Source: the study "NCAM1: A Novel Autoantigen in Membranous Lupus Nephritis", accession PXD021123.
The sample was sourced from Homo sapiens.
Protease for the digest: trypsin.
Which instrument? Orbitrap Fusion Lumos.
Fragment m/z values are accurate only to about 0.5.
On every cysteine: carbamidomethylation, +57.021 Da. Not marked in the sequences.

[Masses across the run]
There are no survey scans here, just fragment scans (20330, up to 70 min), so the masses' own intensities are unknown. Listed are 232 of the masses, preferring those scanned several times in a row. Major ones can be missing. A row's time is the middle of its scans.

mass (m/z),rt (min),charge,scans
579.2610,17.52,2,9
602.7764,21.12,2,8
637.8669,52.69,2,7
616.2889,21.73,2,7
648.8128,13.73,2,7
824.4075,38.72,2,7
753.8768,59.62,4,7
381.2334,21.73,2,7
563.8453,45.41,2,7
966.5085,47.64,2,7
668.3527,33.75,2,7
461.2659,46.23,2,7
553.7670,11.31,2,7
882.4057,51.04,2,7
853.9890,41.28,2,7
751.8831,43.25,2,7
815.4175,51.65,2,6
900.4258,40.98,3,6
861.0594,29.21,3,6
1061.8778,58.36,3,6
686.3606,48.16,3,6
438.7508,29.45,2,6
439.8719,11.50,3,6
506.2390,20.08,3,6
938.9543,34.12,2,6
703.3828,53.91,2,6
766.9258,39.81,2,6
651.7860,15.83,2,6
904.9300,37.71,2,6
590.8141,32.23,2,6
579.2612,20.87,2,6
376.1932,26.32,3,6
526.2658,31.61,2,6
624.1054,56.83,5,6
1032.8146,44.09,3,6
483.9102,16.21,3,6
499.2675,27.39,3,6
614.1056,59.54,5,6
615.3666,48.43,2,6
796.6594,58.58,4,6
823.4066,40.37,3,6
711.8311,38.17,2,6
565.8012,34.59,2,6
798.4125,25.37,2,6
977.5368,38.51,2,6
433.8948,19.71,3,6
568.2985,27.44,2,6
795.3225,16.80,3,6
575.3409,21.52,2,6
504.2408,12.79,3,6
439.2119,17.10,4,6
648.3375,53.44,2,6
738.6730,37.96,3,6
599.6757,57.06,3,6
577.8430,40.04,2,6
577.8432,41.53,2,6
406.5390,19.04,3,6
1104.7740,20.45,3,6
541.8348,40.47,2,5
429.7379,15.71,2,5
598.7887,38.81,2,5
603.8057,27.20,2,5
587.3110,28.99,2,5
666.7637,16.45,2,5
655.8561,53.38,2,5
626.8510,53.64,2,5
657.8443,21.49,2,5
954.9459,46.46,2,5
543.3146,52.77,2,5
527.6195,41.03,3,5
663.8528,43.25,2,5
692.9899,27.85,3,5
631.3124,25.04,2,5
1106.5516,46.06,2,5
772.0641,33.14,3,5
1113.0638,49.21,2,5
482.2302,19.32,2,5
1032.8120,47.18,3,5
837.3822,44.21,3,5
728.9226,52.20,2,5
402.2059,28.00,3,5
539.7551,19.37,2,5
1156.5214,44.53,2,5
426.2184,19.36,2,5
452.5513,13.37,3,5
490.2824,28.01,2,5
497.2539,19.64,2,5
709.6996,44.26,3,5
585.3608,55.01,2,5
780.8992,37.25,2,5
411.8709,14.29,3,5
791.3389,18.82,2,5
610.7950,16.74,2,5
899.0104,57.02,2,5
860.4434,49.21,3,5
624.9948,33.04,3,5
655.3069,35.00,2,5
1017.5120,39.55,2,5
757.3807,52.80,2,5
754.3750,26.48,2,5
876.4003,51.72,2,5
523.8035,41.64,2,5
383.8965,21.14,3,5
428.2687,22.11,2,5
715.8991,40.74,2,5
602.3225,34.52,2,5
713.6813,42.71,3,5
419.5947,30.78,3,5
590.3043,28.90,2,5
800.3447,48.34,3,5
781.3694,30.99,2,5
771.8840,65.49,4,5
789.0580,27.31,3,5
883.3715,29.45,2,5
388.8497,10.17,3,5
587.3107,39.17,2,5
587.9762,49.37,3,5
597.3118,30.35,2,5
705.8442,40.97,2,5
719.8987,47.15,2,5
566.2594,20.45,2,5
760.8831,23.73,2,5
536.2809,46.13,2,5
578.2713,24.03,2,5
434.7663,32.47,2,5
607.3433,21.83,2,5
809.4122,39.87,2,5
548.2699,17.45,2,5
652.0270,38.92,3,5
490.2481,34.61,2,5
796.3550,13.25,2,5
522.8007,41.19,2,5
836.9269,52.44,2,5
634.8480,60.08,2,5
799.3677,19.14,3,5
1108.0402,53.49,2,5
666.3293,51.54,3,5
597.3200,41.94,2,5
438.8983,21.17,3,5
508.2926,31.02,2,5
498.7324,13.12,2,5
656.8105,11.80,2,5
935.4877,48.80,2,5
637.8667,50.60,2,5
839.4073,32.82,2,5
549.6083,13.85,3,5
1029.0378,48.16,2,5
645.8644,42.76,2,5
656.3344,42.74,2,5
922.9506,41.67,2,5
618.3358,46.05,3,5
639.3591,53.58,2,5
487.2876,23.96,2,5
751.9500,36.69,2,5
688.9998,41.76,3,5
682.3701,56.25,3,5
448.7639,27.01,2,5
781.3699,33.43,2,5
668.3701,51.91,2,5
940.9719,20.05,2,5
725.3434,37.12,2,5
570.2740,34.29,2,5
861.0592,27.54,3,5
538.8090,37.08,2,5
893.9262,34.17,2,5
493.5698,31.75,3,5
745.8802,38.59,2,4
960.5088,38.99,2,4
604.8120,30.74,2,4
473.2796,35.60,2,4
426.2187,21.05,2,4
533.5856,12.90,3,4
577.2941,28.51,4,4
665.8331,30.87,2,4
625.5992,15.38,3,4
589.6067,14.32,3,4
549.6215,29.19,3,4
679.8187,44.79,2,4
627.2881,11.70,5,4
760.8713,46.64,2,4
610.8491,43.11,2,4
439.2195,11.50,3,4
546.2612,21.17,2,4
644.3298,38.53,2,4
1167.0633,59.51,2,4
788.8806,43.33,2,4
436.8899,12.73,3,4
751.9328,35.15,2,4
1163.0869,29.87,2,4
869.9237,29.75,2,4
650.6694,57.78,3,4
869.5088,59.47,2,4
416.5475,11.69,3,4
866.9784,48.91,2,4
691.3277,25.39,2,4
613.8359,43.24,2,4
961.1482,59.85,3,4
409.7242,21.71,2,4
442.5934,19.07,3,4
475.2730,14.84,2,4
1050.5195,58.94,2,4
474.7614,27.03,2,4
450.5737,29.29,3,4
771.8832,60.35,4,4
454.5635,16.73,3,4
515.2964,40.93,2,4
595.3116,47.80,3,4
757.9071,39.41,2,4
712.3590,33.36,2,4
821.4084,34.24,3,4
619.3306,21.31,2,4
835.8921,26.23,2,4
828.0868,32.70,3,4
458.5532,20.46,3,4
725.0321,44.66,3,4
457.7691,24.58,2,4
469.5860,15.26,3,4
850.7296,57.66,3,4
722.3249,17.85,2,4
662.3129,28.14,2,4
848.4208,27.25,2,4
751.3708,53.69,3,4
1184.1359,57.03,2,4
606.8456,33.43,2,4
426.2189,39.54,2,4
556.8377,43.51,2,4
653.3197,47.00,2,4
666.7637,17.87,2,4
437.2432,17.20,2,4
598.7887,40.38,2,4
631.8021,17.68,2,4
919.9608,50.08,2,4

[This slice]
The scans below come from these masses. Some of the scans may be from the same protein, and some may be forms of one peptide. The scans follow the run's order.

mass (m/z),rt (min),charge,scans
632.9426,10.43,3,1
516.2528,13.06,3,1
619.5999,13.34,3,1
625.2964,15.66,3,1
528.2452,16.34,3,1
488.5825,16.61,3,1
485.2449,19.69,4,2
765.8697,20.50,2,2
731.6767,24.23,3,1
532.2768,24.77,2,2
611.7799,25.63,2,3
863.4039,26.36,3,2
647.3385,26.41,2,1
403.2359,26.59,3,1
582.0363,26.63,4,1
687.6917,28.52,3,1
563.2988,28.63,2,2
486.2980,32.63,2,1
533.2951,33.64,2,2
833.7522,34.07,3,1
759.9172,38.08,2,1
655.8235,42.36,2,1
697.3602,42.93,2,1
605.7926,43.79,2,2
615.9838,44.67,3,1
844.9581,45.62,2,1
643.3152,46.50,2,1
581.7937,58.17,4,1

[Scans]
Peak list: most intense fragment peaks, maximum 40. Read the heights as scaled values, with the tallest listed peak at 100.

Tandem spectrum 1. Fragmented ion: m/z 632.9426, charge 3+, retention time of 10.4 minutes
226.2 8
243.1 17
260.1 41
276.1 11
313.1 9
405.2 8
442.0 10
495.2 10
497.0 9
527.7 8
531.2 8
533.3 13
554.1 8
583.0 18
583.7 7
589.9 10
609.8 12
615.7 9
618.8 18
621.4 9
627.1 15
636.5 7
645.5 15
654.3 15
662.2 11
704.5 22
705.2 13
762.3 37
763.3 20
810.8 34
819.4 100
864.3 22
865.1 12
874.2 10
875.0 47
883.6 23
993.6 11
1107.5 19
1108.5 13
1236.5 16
Identified fragments: y2 276.1, y3 405.2, y4 533.3, y5 662.2, y6 763.3, y7 864.3, y8 993.6, y9 1107.5, y9++ 554.1, y10 1236.5, y10++ 618.8, y11++ 654.3, y12++ 705.2, y13++ 762.3, y14++ 819.4, y15++ 883.6, b2 260.1, y11-H2O++ 645.5, b2-NH3 243.1, precursor-H2O+++ 627.1, y7 isotope 865.1, y9 isotope 1108.5
Best hit: MQNDTAENETTEKEEK [99%]
Source protein: Caldesmon (CALD1, Q05682)

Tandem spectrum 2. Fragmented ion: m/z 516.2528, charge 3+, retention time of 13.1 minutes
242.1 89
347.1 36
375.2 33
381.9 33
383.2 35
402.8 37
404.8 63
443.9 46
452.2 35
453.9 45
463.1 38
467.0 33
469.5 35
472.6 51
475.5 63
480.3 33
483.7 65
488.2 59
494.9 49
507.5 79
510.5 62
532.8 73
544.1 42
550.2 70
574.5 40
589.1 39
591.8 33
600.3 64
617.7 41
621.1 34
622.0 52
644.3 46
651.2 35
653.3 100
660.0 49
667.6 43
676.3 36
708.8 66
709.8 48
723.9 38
Identified fragments: none
Best hit: unknown

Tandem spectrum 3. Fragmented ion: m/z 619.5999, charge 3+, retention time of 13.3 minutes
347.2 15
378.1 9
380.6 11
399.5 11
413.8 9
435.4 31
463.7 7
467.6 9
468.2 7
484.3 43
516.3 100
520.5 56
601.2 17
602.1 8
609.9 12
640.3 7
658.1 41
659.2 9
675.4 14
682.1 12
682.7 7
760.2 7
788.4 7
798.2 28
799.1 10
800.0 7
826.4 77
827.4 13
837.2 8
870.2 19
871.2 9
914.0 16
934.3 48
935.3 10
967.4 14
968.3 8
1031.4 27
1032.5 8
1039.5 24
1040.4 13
Identified fragments: y6 837.2, y7 934.3, y8 1031.4, y8++ 516.3, b5 601.2, b6 658.1, b7++ 378.1, b8 826.4, b8++ 413.8, b14++ 798.2, b6-H2O 640.3, b5 isotope 602.1, b6 isotope 659.2, b8 isotope 827.4, y7 isotope 935.3, y8 isotope 1032.5
Best hit: ERDEAGPAPPCMM(+15.99)HSR [55%]; alternatively ERDEAGPAPPCM(+15.99)MHSR [45%]
Positional isomers that this scan does not fully resolve.
Source protein: Tubulointerstitial nephritis antigen-like (TINAGL1, Q9GZM7)

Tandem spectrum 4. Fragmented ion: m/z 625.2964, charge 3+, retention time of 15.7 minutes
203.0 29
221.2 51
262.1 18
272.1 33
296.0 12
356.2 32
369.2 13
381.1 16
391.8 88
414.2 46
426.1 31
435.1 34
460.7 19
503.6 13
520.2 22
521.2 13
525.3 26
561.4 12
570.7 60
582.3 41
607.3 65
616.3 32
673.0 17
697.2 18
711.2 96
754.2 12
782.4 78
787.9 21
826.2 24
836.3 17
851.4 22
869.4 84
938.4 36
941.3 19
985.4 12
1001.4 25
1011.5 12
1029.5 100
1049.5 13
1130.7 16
Identified fragments: y6 711.2, y6++ 356.2, y7 782.4, y7++ 391.8, y8 869.4, y8++ 435.1, b4 426.1, b5++ 262.1, b9++ 503.6, b11++ 582.3, b14+++ 520.2, y8-H2O 851.4
Best hit: SHNSPHGCQSAHEKGLK [90%]
Source protein: Nck-associated protein 5 (NCKAP5, O14513)

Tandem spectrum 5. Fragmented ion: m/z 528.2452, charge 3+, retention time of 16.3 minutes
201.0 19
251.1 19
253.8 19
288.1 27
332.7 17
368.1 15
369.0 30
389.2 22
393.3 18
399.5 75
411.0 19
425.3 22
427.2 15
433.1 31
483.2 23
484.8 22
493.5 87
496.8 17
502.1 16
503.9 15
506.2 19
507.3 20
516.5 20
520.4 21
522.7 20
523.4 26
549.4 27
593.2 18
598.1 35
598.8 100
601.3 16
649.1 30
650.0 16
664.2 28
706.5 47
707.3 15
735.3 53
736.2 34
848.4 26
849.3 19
Identified fragments: y4 507.3, y8++ 483.2, y10++ 649.1, b4 433.1, b5-H2O 601.3, y6++ or b6++ 368.1, y7++ or b7++ 425.3
Best hit: GEVFWDDLNCTVK [90%]
Source protein: Alpha-tectorin (TECTA, O75443)

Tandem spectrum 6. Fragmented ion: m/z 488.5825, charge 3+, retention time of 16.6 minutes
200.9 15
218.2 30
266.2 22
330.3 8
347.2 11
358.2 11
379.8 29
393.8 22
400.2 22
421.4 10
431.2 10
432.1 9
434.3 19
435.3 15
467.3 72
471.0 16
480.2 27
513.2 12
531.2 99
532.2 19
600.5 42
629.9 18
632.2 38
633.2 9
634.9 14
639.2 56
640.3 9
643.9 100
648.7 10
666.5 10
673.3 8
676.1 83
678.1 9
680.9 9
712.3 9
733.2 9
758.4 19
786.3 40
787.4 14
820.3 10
Identified fragments: y2 218.2, y3 347.2, y4 434.3, y5 531.2, y5++ 266.2, y6 678.1, y11++ 632.2, y12++ 676.1, b2 200.9, b6 639.2, b7 786.3, b7++ 393.8, b8++ 467.3, y5-H2O 513.2, y5 isotope 532.2, b6 isotope 640.3, b7 isotope 787.4
Best hit: ISNRPAFM(+15.99)PSEGK(+14.02) [45%]; alternatively LSNRPAFM(+15.99)PSE(+14.02)GK [30%]; alternatively ISNRPAFM(+15.99)PSE(+14.02)GK [10%]
Source protein: Alpha-actinin-4 (ACTN4, O43707) (or a close relative)

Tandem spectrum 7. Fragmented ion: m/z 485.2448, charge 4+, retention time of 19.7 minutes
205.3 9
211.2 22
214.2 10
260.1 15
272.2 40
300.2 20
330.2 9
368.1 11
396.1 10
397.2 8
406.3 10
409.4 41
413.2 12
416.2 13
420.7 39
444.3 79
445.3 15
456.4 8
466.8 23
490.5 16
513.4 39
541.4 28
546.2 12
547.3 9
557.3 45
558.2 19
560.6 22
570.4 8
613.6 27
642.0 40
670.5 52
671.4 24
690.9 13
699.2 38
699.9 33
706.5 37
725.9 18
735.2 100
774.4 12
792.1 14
Identified fragments: y9++ 513.4, y10++ 557.3, y13++ 706.5, y14++ 735.2, y14+++ 490.5, b13++ 690.9
Best hit: DPEQGLEGSLEQPASPRK [90%]
Source protein: Protein FAM161B (FAM161B, Q96MY7)

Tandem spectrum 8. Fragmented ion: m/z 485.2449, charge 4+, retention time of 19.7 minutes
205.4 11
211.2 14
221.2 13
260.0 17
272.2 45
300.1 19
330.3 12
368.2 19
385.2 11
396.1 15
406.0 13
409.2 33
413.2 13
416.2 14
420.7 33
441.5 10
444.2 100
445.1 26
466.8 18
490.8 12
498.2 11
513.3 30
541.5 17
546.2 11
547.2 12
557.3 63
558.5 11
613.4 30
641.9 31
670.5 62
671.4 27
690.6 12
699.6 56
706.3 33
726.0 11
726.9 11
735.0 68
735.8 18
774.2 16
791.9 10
The same precursor as scan 7 and at about the same time. The peaks in common include scan 7's y9++, y13++ and y14++.
Identified fragments: y9++ 513.3, y13++ 706.3, y14++ 735.0
Best hit: DPEQGLEGSLEQPASPRK [60%]
Source protein: Protein FAM161B (FAM161B, Q96MY7), if the peptide is right

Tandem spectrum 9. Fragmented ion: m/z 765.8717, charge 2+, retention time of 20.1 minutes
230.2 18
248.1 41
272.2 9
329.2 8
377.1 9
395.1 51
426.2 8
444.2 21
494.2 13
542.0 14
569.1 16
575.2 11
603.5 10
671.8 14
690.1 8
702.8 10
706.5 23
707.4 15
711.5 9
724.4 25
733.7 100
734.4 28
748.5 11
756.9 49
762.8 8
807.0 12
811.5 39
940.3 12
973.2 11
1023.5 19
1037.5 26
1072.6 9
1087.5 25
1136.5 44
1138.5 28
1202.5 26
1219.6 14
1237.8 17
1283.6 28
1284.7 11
Identified fragments: y2 248.1, y3 395.1, y4 494.2, y6 724.4, y7 811.5, y9 1087.5, y10 1202.5, b2 230.2, b3 329.2, b4 444.2, b9 1037.5, b10 1136.5, b11 1283.6, b4-H2O 426.2, precursor-H2O++ 756.9, b11 isotope 1284.7
Best hit: KTVDM(+15.99)ESTEVFTK [99%]
Source protein: Alpha-S2-casein (CSN1S2, P02663, Bos taurus), a common contaminant

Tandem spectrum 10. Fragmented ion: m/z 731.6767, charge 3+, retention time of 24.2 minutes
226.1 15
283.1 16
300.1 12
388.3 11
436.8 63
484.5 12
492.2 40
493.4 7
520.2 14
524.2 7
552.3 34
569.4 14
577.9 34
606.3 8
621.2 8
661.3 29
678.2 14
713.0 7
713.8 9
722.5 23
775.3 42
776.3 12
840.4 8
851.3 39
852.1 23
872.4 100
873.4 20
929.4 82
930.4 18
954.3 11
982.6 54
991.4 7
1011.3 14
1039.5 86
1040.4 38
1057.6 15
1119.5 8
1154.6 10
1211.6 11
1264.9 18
Identified fragments: y4 492.2, y5 621.2, y6 678.2, y7 775.3, y7++ 388.3, y8 872.4, y8++ 436.8, y9 929.4, y10 1057.6, y11 1154.6, y11++ 577.9, y12 1211.6, y12++ 606.3, b6 552.3, b8 722.5, b10 982.6, b11 1039.5, b11++ 520.2, b12-NH3 1119.5, a3 283.1, a6 524.2, a10 954.3, b14++ or y6-NH3 661.3, b9 or b18++ 851.3, y4 isotope 493.4, y7 isotope 776.3, y8 isotope 873.4, y9 isotope 930.4, b11 isotope 1040.4
Best hit: RGPP(+15.99)GAP(+15.99)GEMGPQGPPGEP(+15.99)GFR [60%]
Source protein: Collagen alpha-2(IV) chain (COL4A2, P08572), if the peptide is right

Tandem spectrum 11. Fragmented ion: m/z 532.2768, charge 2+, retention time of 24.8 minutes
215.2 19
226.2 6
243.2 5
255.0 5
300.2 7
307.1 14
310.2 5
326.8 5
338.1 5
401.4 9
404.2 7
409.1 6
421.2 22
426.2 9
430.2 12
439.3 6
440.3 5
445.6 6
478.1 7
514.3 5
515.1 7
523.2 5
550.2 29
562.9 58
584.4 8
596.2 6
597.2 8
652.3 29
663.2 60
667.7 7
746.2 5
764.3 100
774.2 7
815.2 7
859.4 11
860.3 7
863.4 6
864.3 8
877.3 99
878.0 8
Identified fragments: y2 307.1, y3 421.2, y4 550.2, y5 663.2, y6 764.3, y7 877.3, y7++ 439.3, b3 300.2, b4 401.4, b5 514.3, y3-NH3 404.2, y6-H2O 746.2, y7-H2O 859.4, y7-H2O++ 430.2, precursor-H2O++ 523.2
Best hit: SVLTLENCK [99%]
Source protein: Secretory phospholipase A2 receptor (PLA2R1, Q13018)

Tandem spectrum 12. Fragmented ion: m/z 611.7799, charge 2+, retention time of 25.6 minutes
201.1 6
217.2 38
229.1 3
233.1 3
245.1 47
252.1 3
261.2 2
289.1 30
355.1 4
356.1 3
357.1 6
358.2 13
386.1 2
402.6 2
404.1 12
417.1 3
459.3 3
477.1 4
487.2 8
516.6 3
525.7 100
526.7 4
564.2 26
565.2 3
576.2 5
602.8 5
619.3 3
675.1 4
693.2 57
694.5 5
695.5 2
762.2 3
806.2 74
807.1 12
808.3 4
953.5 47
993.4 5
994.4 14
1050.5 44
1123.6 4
Identified fragments: y2 229.1, y7 806.2, y7++ 404.1, b2 201.1, b4 417.1, b6 619.3, b9 994.4, precursor-H2O++ 602.8, y7 isotope 807.1
Best hit: EAESMATHHLP [90%]
Source protein: MAP3K12-binding inhibitory protein 1 (MBIP, Q9NS73)

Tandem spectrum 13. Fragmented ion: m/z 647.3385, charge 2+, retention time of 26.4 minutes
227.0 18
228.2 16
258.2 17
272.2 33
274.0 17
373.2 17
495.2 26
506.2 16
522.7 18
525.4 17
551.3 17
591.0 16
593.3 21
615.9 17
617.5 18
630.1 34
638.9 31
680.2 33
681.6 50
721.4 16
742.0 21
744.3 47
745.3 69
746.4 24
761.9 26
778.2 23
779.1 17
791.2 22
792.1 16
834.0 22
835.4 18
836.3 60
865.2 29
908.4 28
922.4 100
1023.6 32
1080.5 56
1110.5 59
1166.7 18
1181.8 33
Identified fragments: y2 272.2, b2 258.2, b4 506.2
Best hit: RTTM(+15.99)ATRTSPR [80%]
Source protein: Centromere protein F (CENPF, P49454), if the peptide is right

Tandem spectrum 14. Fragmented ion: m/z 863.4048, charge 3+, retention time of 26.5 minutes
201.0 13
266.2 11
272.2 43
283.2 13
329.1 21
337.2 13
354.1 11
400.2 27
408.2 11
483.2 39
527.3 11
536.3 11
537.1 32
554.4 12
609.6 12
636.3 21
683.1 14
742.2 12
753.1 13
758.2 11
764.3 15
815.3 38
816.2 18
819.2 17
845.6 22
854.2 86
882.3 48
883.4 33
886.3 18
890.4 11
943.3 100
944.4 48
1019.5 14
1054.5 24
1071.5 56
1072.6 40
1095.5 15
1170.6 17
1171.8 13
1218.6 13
Identified fragments: y2 272.2, y6 758.2, y7 815.3, y7++ 408.2, y8 886.3, y9 943.3, y10 1071.5, y11 1170.6, y17++ 854.2, y22++ 1095.5, b3 329.1, b4 400.2, b6 554.4, b9 882.3, b13 1218.6, b13++ 609.6, y10-NH3 1054.5, b14-H2O++ 636.3, y3++ or b4++ 201.0, b6-H2O or y10++ 536.3, y7 isotope 816.2, b9 isotope 883.4, y9 isotope 944.4, y10 isotope 1072.6, y11 isotope 1171.8
Best hit: AQEAPGQAEPPAAAEVQGAGNENEPR [99%]
Source protein: Na(+)/H(+) exchange regulatory cofactor NHE-RF1 (NHERF1, O14745)

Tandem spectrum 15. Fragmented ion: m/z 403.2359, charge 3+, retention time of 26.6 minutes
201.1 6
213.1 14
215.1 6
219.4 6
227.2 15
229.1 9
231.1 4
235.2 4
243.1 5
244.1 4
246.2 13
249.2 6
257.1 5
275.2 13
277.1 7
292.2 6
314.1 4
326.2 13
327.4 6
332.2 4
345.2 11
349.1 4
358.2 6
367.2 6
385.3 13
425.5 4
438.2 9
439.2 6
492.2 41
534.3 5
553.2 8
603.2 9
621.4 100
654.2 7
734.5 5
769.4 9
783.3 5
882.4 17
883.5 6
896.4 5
Identified fragments: none
Best hit: none found

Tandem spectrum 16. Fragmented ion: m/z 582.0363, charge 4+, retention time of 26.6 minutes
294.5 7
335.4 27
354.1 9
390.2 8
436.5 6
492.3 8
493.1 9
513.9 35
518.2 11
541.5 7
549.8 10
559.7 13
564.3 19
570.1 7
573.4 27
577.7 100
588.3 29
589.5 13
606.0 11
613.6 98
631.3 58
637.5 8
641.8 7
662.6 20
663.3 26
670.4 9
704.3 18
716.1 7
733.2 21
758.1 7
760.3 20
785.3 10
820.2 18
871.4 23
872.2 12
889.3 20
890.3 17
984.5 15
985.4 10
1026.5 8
Identified fragments: y3 390.2, y4 518.2, y5 631.3, y6 760.3, y7 889.3, y8 1026.5, y8++ 513.9, y11++ 613.6, y12++ 663.3, y15++ 820.2, y7-H2O 871.4, y7-H2O isotope 872.2
Best hit: QSAERNSNLVGAAHEELQQSR at M+1 [90%]

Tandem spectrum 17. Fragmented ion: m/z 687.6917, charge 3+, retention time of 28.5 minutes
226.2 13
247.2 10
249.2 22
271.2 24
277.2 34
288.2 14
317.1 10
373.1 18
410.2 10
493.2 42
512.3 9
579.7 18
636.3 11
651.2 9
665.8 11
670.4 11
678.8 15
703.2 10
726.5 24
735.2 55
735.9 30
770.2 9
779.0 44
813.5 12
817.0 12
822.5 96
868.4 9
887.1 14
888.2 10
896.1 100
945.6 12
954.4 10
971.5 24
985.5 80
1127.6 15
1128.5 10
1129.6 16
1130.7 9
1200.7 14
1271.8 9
Identified fragments: y3 317.1, y9 971.5, y11 1129.6, y12 1200.7, y13 1271.8, y13++ 636.3, y15++ 735.2, y16++ 779.0, y17++ 822.5, y18++ 896.1, y19++ 945.6, b3 271.2, b14++ 651.2, y9-NH3 954.4, y15-H2O++ 726.5, y17-H2O++ 813.5, y18-H2O++ 887.1, y11 isotope 1130.7
Best hit: GNVFSSPTAAGTPNK(+14.02)ETAGLK [70%]; alternatively GNVFSSPTAAGTPNKE(+14.02)TAGLK [15%]
Positional isomers that this scan does not fully resolve.
Source protein: Caldesmon (CALD1, Q05682)

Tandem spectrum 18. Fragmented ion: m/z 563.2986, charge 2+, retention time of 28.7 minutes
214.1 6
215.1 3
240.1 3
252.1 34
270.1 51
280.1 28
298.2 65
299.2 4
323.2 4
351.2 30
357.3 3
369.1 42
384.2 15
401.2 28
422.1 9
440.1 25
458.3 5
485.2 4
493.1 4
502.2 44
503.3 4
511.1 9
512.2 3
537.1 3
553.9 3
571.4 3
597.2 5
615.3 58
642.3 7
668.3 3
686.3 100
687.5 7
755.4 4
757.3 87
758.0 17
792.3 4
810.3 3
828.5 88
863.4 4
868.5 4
Identified fragments: y3 440.1, b2 252.1, b4 502.2, b5 615.3, b6 686.3, y3-H2O 422.1, b4-NH3 485.2, b5-H2O 597.2, b6-H2O 668.3, b4 isotope 503.3, b6 isotope 687.5
Best hit: HNSYLAKHR [85%]
Source protein: Zinc finger protein 665 (ZNF665, Q9H7R5)

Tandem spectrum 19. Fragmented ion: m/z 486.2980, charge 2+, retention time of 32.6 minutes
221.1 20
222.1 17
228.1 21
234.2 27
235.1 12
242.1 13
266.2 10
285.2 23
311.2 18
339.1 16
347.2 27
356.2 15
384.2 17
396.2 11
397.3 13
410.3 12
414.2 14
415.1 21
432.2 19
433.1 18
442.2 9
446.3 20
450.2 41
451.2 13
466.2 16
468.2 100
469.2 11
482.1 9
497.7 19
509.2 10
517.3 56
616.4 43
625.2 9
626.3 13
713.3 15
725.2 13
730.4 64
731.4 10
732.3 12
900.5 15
Identified fragments: y3 347.2, y6 616.4, y7 730.4, b2 242.1, b3 356.2, b3-NH3 339.1, y7 isotope 731.4
Best hit: KINPTASLK [90%]
Source protein: Formin-1 (FMN1, Q68DA7)

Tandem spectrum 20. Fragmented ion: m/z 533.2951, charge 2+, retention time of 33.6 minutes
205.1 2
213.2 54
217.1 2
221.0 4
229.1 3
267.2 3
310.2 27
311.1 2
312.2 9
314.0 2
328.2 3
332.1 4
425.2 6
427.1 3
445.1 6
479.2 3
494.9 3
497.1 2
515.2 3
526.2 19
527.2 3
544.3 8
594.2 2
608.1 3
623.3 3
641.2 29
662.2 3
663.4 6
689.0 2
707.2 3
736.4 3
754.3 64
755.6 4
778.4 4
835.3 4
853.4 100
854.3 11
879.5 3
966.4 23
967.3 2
Identified fragments: y2 310.2, y4 526.2, y5 641.2, y6 754.3, y7 853.4, y8 966.4, b2 213.2, b3 312.2, y6-H2O 736.4, y7-H2O 835.3, y4 isotope 527.2, y7 isotope 854.3, y8 isotope 967.3
Best hit: VLVLDTDYK [99%]
Source protein: Beta-lactoglobulin (LGB, P02754, Bos taurus), a common contaminant

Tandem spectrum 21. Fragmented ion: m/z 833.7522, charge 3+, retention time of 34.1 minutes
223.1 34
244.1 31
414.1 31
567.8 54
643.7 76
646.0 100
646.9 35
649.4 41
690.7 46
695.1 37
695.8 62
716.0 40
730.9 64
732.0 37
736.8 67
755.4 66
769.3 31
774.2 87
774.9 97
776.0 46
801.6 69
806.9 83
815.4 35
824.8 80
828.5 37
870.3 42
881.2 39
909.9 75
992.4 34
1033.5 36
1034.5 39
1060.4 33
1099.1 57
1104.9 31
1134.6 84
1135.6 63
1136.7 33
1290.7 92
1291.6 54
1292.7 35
Identified fragments: b19++ 992.4
Best hit: (+42.01)-RTEAQVPALQPPEPGLEGAM(+15.99)GHR [35%]
Source protein: Transmembrane protein PVRIG (PVRIG, Q6DKI7), if the peptide is right

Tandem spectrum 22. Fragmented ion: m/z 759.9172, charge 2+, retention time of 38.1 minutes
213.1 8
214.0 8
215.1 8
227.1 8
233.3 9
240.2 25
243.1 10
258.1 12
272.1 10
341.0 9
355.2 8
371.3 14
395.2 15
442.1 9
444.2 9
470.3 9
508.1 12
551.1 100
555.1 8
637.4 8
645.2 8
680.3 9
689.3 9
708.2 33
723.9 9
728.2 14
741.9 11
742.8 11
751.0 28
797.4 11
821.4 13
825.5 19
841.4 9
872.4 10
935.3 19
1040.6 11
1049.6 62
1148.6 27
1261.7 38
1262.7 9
Identified fragments: y3 395.2, y4 508.1, y5 637.4, y6 708.2, y7 821.4, y8 935.3, y9 1049.6, y10 1148.6, y11 1261.7, b2 258.1, b3 371.3, b4 470.3, y2-NH3 215.1, b2-H2O 240.2, b6-H2O 680.3, precursor-H2O++ 751.0, y11 isotope 1262.7
Best hit: KELVNNLAEIYGR [99%]
Source protein: EH domain-containing protein 3 (EHD3, Q9NZN3)

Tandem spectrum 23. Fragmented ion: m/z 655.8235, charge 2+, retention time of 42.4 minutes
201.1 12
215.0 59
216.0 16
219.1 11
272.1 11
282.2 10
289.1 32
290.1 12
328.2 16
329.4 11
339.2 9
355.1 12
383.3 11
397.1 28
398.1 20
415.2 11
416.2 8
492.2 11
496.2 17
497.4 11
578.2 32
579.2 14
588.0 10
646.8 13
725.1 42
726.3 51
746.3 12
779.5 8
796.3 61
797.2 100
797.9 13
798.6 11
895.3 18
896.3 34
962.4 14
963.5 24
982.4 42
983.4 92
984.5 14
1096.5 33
Identified fragments: y2 289.1, y5 578.2, y6 725.1, y7 796.3, y8 895.3, y9 982.4, y9++ 492.2, b2 215.0, b3 328.2, b4 415.2, y2-NH3 272.1, b4-H2O 397.1, b5-H2O 496.2, y5 isotope 579.2
Best hit: DVLSVAFSSDNR at M+1 [90%]
Source protein: Small ribosomal subunit protein RACK1 (RACK1, P63244)

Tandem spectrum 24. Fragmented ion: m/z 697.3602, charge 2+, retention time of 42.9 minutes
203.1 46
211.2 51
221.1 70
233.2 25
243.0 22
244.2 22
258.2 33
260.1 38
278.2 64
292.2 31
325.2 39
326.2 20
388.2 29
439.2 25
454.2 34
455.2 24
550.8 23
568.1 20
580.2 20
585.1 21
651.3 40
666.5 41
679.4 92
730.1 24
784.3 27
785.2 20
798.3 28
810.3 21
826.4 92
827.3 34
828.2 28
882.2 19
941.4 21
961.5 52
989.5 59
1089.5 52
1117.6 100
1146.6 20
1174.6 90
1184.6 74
Identified fragments: y2 260.1, y4 388.2, b2 211.2, b8++ 454.2, y2-NH3 243.0
Best hit: LPEGHM(+15.99)PEVAGLK [90%]
Source protein: Protein AHNAK2 (AHNAK2, Q8IVF2)

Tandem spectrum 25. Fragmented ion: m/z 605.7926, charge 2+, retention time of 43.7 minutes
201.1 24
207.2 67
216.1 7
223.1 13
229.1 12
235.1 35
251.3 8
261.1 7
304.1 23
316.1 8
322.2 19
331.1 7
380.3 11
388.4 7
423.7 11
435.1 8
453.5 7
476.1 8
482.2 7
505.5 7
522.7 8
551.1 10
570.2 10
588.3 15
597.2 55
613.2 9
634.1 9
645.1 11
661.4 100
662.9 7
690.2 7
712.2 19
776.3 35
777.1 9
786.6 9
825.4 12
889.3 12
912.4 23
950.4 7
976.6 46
Identified fragments: y5 661.4, y5++ 331.1, y6 776.3, y8 976.6, b2 235.1, b3 322.2, a2 207.2, y2 or b3-H2O 304.1, y7 or b8-H2O 889.3, precursor-H2O++ 597.2, y6 isotope 777.1
Best hit: SFSLDPLM(+15.99)ER [99%]
Source protein: Tensin-2 (TNS2, Q63HR2)

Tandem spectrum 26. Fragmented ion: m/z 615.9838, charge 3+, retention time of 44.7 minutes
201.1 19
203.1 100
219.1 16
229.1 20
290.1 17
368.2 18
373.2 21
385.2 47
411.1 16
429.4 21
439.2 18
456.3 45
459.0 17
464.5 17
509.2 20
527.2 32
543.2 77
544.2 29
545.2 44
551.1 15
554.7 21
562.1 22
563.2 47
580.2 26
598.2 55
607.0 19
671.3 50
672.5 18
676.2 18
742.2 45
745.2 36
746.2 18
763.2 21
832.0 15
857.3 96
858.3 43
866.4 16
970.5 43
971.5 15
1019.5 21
Identified fragments: y3 385.2, y4 456.3, y5 543.2, y6 671.3, y7 742.2, y8 857.3, y9 970.5, b2 219.1, b3 290.1, b6 563.2, b7 676.2, b8 763.2, y3-NH3 368.2, b8-H2O 745.2, y4-NH3 or b9++ 439.2, y5 isotope 544.2, y6 isotope 672.5, b8-H2O isotope 746.2, y8 isotope 858.3, y9 isotope 971.5
Best hit: AM(+15.99)AASDISLLDAQSAPLR [99%]
Source protein: Beta-lactoglobulin (LGB, P02754, Bos taurus), a common contaminant

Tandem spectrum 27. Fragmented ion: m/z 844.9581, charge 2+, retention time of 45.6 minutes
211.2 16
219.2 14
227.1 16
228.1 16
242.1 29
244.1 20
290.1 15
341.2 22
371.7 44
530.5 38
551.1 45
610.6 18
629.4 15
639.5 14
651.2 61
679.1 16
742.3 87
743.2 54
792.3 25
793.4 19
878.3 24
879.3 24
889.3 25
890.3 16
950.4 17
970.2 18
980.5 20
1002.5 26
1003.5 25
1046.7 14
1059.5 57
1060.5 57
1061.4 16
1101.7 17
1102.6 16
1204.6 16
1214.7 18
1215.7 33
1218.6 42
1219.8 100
Identified fragments: y7 742.3, y10 1059.5, y10++ 530.5, b12 1218.6, y2-H2O 228.1
Best hit: MEVKAALFGEAAPQVK [45%]
Source protein: Isoform 2 of Coiled-coil domain-containing protein 120 (CCDC120, Q96HB5-2), if the peptide is right

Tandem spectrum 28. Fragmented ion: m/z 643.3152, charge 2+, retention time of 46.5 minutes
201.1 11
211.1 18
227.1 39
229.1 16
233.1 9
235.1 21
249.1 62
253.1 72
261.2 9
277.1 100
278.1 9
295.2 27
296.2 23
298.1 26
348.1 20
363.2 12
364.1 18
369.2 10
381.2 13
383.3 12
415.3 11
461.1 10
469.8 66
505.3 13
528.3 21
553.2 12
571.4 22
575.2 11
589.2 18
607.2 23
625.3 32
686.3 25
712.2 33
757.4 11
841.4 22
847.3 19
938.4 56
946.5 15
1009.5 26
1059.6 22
Identified fragments: y5 553.2, y10 938.4, y10++ 469.8, y11 1009.5, y11++ 505.3, b2 277.1, b3 348.1, a2 249.1
Best hit: (+42.01)-M(+15.99)SADAAAGAPLPR [30%]
Source protein: Na(+)/H(+) exchange regulatory cofactor NHE-RF1 (NHERF1, O14745), if the peptide is right

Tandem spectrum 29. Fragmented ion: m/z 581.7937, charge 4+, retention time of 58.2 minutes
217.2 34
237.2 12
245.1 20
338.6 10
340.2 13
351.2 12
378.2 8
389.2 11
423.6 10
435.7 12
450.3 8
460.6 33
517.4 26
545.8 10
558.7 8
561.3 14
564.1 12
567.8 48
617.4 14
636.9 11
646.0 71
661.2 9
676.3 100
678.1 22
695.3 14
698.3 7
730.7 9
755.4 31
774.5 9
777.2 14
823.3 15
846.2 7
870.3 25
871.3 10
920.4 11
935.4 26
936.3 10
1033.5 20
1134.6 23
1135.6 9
Identified fragments: y9 1033.5, y9++ 517.4, y10++ 545.8, y12++ 646.0, b8 935.4, b10++ 561.3, y3-NH3 389.2, b8 isotope 936.3
Best hit: NPVVHKEMVSLGDSNSHSMKK [90%]
Source protein: Testis-expressed protein 13C (TEX13C, A0A0J9YWL9)

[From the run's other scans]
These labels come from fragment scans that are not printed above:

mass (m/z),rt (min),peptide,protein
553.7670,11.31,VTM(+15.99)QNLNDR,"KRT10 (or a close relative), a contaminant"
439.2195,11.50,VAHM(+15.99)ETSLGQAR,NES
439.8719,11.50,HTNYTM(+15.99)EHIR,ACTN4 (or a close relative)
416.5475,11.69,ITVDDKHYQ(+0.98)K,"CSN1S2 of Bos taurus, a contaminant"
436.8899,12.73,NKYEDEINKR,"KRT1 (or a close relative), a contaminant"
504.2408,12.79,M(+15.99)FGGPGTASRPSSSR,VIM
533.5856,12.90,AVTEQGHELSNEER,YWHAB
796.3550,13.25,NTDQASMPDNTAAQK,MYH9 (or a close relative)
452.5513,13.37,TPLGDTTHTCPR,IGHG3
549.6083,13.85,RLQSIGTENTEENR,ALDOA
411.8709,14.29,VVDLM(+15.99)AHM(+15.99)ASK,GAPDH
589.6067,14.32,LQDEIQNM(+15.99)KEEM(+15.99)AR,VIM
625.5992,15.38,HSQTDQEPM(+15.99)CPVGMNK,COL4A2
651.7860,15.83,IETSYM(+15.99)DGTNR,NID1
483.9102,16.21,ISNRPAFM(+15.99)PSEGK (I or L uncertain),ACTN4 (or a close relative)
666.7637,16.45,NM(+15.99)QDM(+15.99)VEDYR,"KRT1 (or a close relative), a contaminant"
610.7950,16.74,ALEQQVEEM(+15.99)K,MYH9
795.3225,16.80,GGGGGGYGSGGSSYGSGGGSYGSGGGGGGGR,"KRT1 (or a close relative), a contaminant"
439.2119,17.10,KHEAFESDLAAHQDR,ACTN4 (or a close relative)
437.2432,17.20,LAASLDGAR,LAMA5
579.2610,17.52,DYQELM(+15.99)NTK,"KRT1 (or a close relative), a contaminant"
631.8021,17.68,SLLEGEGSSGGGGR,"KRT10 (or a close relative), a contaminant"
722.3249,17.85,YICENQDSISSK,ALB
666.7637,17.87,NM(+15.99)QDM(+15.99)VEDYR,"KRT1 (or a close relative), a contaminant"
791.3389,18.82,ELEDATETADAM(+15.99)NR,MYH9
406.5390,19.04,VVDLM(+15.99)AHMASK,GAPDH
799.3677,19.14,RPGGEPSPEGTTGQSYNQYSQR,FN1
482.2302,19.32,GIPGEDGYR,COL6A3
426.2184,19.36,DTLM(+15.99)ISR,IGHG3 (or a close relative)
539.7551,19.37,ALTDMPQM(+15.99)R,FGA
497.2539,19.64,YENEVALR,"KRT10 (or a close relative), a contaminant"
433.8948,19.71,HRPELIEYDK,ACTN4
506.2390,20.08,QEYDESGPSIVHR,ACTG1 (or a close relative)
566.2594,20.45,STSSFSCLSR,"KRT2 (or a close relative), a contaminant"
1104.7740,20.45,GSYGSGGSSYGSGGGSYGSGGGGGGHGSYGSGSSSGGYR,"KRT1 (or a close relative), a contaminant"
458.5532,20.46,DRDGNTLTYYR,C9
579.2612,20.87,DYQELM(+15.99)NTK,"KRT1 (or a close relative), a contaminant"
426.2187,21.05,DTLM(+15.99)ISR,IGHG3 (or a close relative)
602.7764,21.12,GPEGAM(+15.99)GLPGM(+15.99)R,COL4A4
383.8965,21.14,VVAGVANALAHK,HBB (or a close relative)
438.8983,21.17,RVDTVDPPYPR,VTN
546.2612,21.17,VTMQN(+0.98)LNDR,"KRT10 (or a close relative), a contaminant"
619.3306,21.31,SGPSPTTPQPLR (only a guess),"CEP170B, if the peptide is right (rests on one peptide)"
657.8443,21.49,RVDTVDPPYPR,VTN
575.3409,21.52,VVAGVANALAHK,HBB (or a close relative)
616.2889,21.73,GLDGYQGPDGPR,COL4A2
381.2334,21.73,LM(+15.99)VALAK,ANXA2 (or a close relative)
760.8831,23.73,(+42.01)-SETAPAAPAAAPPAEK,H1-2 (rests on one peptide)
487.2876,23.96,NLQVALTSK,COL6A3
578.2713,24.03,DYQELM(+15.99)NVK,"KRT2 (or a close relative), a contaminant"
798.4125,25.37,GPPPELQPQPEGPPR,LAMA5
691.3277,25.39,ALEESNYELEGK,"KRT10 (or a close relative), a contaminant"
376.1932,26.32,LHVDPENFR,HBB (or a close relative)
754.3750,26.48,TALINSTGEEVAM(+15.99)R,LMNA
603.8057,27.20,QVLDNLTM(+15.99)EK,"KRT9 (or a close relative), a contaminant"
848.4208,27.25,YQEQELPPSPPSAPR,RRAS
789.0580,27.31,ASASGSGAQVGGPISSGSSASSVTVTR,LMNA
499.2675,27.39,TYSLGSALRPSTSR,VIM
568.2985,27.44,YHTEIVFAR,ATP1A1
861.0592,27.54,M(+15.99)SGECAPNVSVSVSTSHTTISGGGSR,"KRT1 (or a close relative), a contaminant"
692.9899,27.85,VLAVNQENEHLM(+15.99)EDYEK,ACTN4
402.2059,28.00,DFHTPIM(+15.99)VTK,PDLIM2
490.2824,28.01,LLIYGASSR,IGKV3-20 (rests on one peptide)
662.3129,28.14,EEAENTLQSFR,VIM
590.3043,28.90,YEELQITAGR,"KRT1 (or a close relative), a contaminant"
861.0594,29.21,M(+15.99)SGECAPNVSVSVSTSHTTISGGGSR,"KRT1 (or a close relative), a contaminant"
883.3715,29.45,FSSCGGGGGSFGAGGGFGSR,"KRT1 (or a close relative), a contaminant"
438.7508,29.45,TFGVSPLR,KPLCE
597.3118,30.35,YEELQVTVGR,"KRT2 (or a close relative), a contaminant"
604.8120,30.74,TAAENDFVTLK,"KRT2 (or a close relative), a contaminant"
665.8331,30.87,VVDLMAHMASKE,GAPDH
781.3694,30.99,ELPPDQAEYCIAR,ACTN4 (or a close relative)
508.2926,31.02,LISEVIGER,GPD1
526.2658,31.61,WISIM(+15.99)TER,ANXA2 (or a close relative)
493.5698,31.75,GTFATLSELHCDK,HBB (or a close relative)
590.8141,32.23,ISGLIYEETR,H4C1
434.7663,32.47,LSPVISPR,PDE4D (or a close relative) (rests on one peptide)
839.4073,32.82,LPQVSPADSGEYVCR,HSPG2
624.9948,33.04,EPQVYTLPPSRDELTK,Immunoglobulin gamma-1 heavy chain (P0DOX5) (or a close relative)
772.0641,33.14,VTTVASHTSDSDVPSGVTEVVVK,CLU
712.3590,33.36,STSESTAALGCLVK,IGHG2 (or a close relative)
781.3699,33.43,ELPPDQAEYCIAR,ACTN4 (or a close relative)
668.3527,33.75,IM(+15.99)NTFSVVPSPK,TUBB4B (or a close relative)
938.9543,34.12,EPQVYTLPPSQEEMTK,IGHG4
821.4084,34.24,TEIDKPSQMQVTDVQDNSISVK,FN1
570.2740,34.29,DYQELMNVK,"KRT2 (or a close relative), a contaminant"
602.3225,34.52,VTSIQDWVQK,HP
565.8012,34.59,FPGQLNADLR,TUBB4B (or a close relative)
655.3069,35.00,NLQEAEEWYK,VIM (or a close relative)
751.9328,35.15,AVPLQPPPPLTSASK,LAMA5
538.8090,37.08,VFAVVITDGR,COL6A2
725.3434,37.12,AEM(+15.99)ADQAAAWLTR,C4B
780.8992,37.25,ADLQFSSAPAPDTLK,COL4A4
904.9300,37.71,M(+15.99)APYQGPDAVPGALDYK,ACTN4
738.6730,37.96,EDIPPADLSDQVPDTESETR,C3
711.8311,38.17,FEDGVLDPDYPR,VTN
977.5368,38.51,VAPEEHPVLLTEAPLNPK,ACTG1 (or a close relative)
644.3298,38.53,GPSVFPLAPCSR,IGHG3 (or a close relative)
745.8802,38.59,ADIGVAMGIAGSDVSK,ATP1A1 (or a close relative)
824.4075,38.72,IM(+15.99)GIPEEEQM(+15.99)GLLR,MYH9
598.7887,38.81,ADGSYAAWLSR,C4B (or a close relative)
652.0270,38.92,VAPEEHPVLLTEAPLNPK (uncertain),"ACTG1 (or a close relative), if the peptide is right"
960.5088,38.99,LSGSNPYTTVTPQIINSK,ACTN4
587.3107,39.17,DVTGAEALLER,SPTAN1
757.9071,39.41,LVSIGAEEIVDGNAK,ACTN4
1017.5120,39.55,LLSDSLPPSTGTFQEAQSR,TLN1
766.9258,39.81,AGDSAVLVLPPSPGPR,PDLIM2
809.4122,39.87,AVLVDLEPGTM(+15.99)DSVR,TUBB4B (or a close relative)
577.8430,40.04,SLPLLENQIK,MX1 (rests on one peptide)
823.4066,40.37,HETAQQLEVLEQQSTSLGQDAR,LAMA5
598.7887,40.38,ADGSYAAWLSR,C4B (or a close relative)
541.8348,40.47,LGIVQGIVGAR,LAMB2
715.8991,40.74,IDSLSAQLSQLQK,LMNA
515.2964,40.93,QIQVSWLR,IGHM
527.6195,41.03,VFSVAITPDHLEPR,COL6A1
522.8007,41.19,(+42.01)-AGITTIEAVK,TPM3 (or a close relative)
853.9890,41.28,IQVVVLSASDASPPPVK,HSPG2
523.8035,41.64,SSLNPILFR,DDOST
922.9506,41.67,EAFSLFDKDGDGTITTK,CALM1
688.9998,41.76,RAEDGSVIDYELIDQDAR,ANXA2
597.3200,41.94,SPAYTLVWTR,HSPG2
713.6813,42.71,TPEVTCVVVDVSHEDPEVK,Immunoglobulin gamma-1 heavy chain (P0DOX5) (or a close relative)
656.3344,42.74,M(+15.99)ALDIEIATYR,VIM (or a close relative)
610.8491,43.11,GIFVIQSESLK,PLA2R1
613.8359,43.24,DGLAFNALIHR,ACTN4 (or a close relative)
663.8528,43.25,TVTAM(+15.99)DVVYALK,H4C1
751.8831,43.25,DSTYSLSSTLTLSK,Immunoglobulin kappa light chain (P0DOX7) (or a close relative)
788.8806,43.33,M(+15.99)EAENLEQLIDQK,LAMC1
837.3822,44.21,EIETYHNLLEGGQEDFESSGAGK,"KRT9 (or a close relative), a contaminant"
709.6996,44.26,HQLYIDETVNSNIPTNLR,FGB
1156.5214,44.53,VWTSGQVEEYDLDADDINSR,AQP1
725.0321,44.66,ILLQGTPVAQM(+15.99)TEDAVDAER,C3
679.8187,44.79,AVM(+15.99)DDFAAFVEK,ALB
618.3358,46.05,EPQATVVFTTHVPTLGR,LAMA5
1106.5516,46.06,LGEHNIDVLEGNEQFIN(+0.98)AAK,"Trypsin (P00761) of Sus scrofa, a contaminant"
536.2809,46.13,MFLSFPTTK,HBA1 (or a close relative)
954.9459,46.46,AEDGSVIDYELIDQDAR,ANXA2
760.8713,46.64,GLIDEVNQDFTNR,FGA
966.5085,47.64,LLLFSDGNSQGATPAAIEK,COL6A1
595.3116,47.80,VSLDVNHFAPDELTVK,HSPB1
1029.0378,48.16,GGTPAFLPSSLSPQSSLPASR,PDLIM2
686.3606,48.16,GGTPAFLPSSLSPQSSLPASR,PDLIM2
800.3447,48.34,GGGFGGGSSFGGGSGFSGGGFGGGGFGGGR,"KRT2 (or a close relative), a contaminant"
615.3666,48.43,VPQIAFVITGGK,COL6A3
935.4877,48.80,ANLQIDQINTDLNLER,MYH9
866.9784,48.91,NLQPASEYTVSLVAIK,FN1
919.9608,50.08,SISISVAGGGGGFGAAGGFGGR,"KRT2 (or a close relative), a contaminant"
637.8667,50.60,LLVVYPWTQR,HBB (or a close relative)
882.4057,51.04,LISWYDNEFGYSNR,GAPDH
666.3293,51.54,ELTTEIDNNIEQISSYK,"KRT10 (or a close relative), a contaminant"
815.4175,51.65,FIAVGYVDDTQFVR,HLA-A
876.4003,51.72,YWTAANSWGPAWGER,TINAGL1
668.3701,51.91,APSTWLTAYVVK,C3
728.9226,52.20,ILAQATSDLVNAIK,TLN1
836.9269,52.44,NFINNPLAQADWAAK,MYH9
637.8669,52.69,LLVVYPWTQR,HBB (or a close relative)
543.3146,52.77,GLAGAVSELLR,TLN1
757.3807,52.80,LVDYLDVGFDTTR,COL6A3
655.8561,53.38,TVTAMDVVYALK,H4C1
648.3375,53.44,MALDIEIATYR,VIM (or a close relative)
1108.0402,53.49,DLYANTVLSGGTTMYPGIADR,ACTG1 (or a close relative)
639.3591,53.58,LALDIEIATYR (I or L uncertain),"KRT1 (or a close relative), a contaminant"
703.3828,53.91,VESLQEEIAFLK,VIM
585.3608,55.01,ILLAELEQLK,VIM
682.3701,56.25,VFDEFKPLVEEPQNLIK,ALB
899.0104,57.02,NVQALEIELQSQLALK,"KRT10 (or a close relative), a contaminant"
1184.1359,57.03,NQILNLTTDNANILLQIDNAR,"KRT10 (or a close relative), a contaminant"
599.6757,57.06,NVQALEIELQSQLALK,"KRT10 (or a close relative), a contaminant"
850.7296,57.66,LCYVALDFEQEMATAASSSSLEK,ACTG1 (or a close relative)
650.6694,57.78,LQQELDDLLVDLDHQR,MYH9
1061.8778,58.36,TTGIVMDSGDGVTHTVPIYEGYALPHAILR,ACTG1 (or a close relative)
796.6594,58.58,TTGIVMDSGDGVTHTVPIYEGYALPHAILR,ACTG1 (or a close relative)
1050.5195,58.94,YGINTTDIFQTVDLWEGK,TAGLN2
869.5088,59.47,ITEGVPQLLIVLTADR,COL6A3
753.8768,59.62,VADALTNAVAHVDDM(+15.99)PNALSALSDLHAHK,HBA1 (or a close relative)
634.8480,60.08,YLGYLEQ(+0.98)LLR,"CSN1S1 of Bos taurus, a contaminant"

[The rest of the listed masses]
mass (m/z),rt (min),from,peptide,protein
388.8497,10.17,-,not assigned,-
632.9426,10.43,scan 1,MQNDTAENETTEKEEK,CALD1
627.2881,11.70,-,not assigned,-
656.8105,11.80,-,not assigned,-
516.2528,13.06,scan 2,not assigned,-
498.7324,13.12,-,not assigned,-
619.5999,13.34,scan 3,ERDEAGPAPPCMM(+15.99)HSR (site uncertain),TINAGL1
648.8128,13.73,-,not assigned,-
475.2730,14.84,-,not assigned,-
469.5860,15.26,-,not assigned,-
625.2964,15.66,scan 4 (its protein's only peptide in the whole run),SHNSPHGCQSAHEKGLK,NCKAP5 (rests on one peptide)
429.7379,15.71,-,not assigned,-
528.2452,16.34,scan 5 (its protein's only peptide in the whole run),GEVFWDDLNCTVK,TECTA (rests on one peptide)
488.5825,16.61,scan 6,ISNRPAFM(+15.99)PSEGK(+14.02) (site uncertain),ACTN4 (or a close relative)
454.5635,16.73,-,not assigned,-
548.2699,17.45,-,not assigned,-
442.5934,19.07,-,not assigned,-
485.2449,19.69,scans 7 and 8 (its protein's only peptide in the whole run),DPEQGLEGSLEQPASPRK,FAM161B (rests on one peptide)
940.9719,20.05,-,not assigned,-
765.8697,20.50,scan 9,KTVDM(+15.99)ESTEVFTK,"CSN1S2 of Bos taurus, a contaminant"
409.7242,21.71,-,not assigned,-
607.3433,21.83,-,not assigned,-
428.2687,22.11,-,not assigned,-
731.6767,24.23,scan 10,RGPP(+15.99)GAP(+15.99)GEMGPQGPPGEP(+15.99)GFR (uncertain),"COL4A2, if the peptide is right"
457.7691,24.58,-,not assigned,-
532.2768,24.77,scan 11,SVLTLENCK,PLA2R1
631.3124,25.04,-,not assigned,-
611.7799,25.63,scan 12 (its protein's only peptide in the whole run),EAESMATHHLP,MBIP (rests on one peptide)
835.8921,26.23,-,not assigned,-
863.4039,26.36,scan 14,AQEAPGQAEPPAAAEVQGAGNENEPR,NHERF1
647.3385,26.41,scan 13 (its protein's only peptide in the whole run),RTTM(+15.99)ATRTSPR (uncertain),"CENPF, if the peptide is right (rests on one peptide)"
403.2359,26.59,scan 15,not assigned,-
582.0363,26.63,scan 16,QSAERNSNLVGAAHEELQQSR at M+1,-
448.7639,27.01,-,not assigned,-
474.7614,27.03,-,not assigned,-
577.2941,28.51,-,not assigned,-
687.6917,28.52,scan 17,GNVFSSPTAAGTPNK(+14.02)ETAGLK (site uncertain),CALD1
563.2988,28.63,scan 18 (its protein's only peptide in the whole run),HNSYLAKHR,ZNF665 (rests on one peptide)
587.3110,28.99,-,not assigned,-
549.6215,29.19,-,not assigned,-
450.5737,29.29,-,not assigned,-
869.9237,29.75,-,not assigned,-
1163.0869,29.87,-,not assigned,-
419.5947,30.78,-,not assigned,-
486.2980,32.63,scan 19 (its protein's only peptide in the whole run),KINPTASLK,FMN1 (rests on one peptide)
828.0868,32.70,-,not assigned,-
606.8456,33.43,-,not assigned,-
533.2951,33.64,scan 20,VLVLDTDYK,"LGB of Bos taurus, a contaminant"
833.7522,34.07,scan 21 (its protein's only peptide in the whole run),(+42.01)-RTEAQVPALQPPEPGLEGAM(+15.99)GHR (only a guess),"PVRIG, if the peptide is right (rests on one peptide)"
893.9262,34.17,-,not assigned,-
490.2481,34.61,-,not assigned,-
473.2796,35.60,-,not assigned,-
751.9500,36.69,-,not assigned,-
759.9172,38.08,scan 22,KELVNNLAEIYGR,EHD3
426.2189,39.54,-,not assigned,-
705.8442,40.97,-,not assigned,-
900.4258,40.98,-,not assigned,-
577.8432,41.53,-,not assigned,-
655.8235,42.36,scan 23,DVLSVAFSSDNR at M+1,RACK1
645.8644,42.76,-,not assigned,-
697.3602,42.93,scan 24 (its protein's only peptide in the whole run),LPEGHM(+15.99)PEVAGLK,AHNAK2 (rests on one peptide)
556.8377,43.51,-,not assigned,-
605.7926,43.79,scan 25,SFSLDPLM(+15.99)ER,TNS2
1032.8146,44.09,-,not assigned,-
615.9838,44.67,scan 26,AM(+15.99)AASDISLLDAQSAPLR,"LGB of Bos taurus, a contaminant"
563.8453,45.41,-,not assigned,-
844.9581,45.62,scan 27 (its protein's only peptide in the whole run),MEVKAALFGEAAPQVK (only a guess),"CCDC120, if the peptide is right (rests on one peptide)"
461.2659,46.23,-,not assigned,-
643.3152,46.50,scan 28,(+42.01)-M(+15.99)SADAAAGAPLPR (only a guess),"NHERF1, if the peptide is right"
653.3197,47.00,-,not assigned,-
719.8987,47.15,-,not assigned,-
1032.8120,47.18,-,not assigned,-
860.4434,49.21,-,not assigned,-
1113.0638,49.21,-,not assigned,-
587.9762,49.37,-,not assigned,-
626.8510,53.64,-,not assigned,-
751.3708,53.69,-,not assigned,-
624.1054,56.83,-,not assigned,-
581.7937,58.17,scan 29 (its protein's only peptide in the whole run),NPVVHKEMVSLGDSNSHSMKK,TEX13C (rests on one peptide)
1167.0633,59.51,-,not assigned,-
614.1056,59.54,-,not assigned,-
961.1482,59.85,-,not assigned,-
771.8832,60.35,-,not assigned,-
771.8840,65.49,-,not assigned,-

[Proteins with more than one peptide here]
- Scans 1 and 17: 2 peptides of Caldesmon (CALD1, Q05682). These scans cover residues 137-152 and 719-739 of its 793 residues.
- Scans 20 and 26: 2 peptides of Beta-lactoglobulin (LGB, P02754, Bos taurus), a common contaminant. These scans cover residues 39-56 and 108-116 of its 178 residues.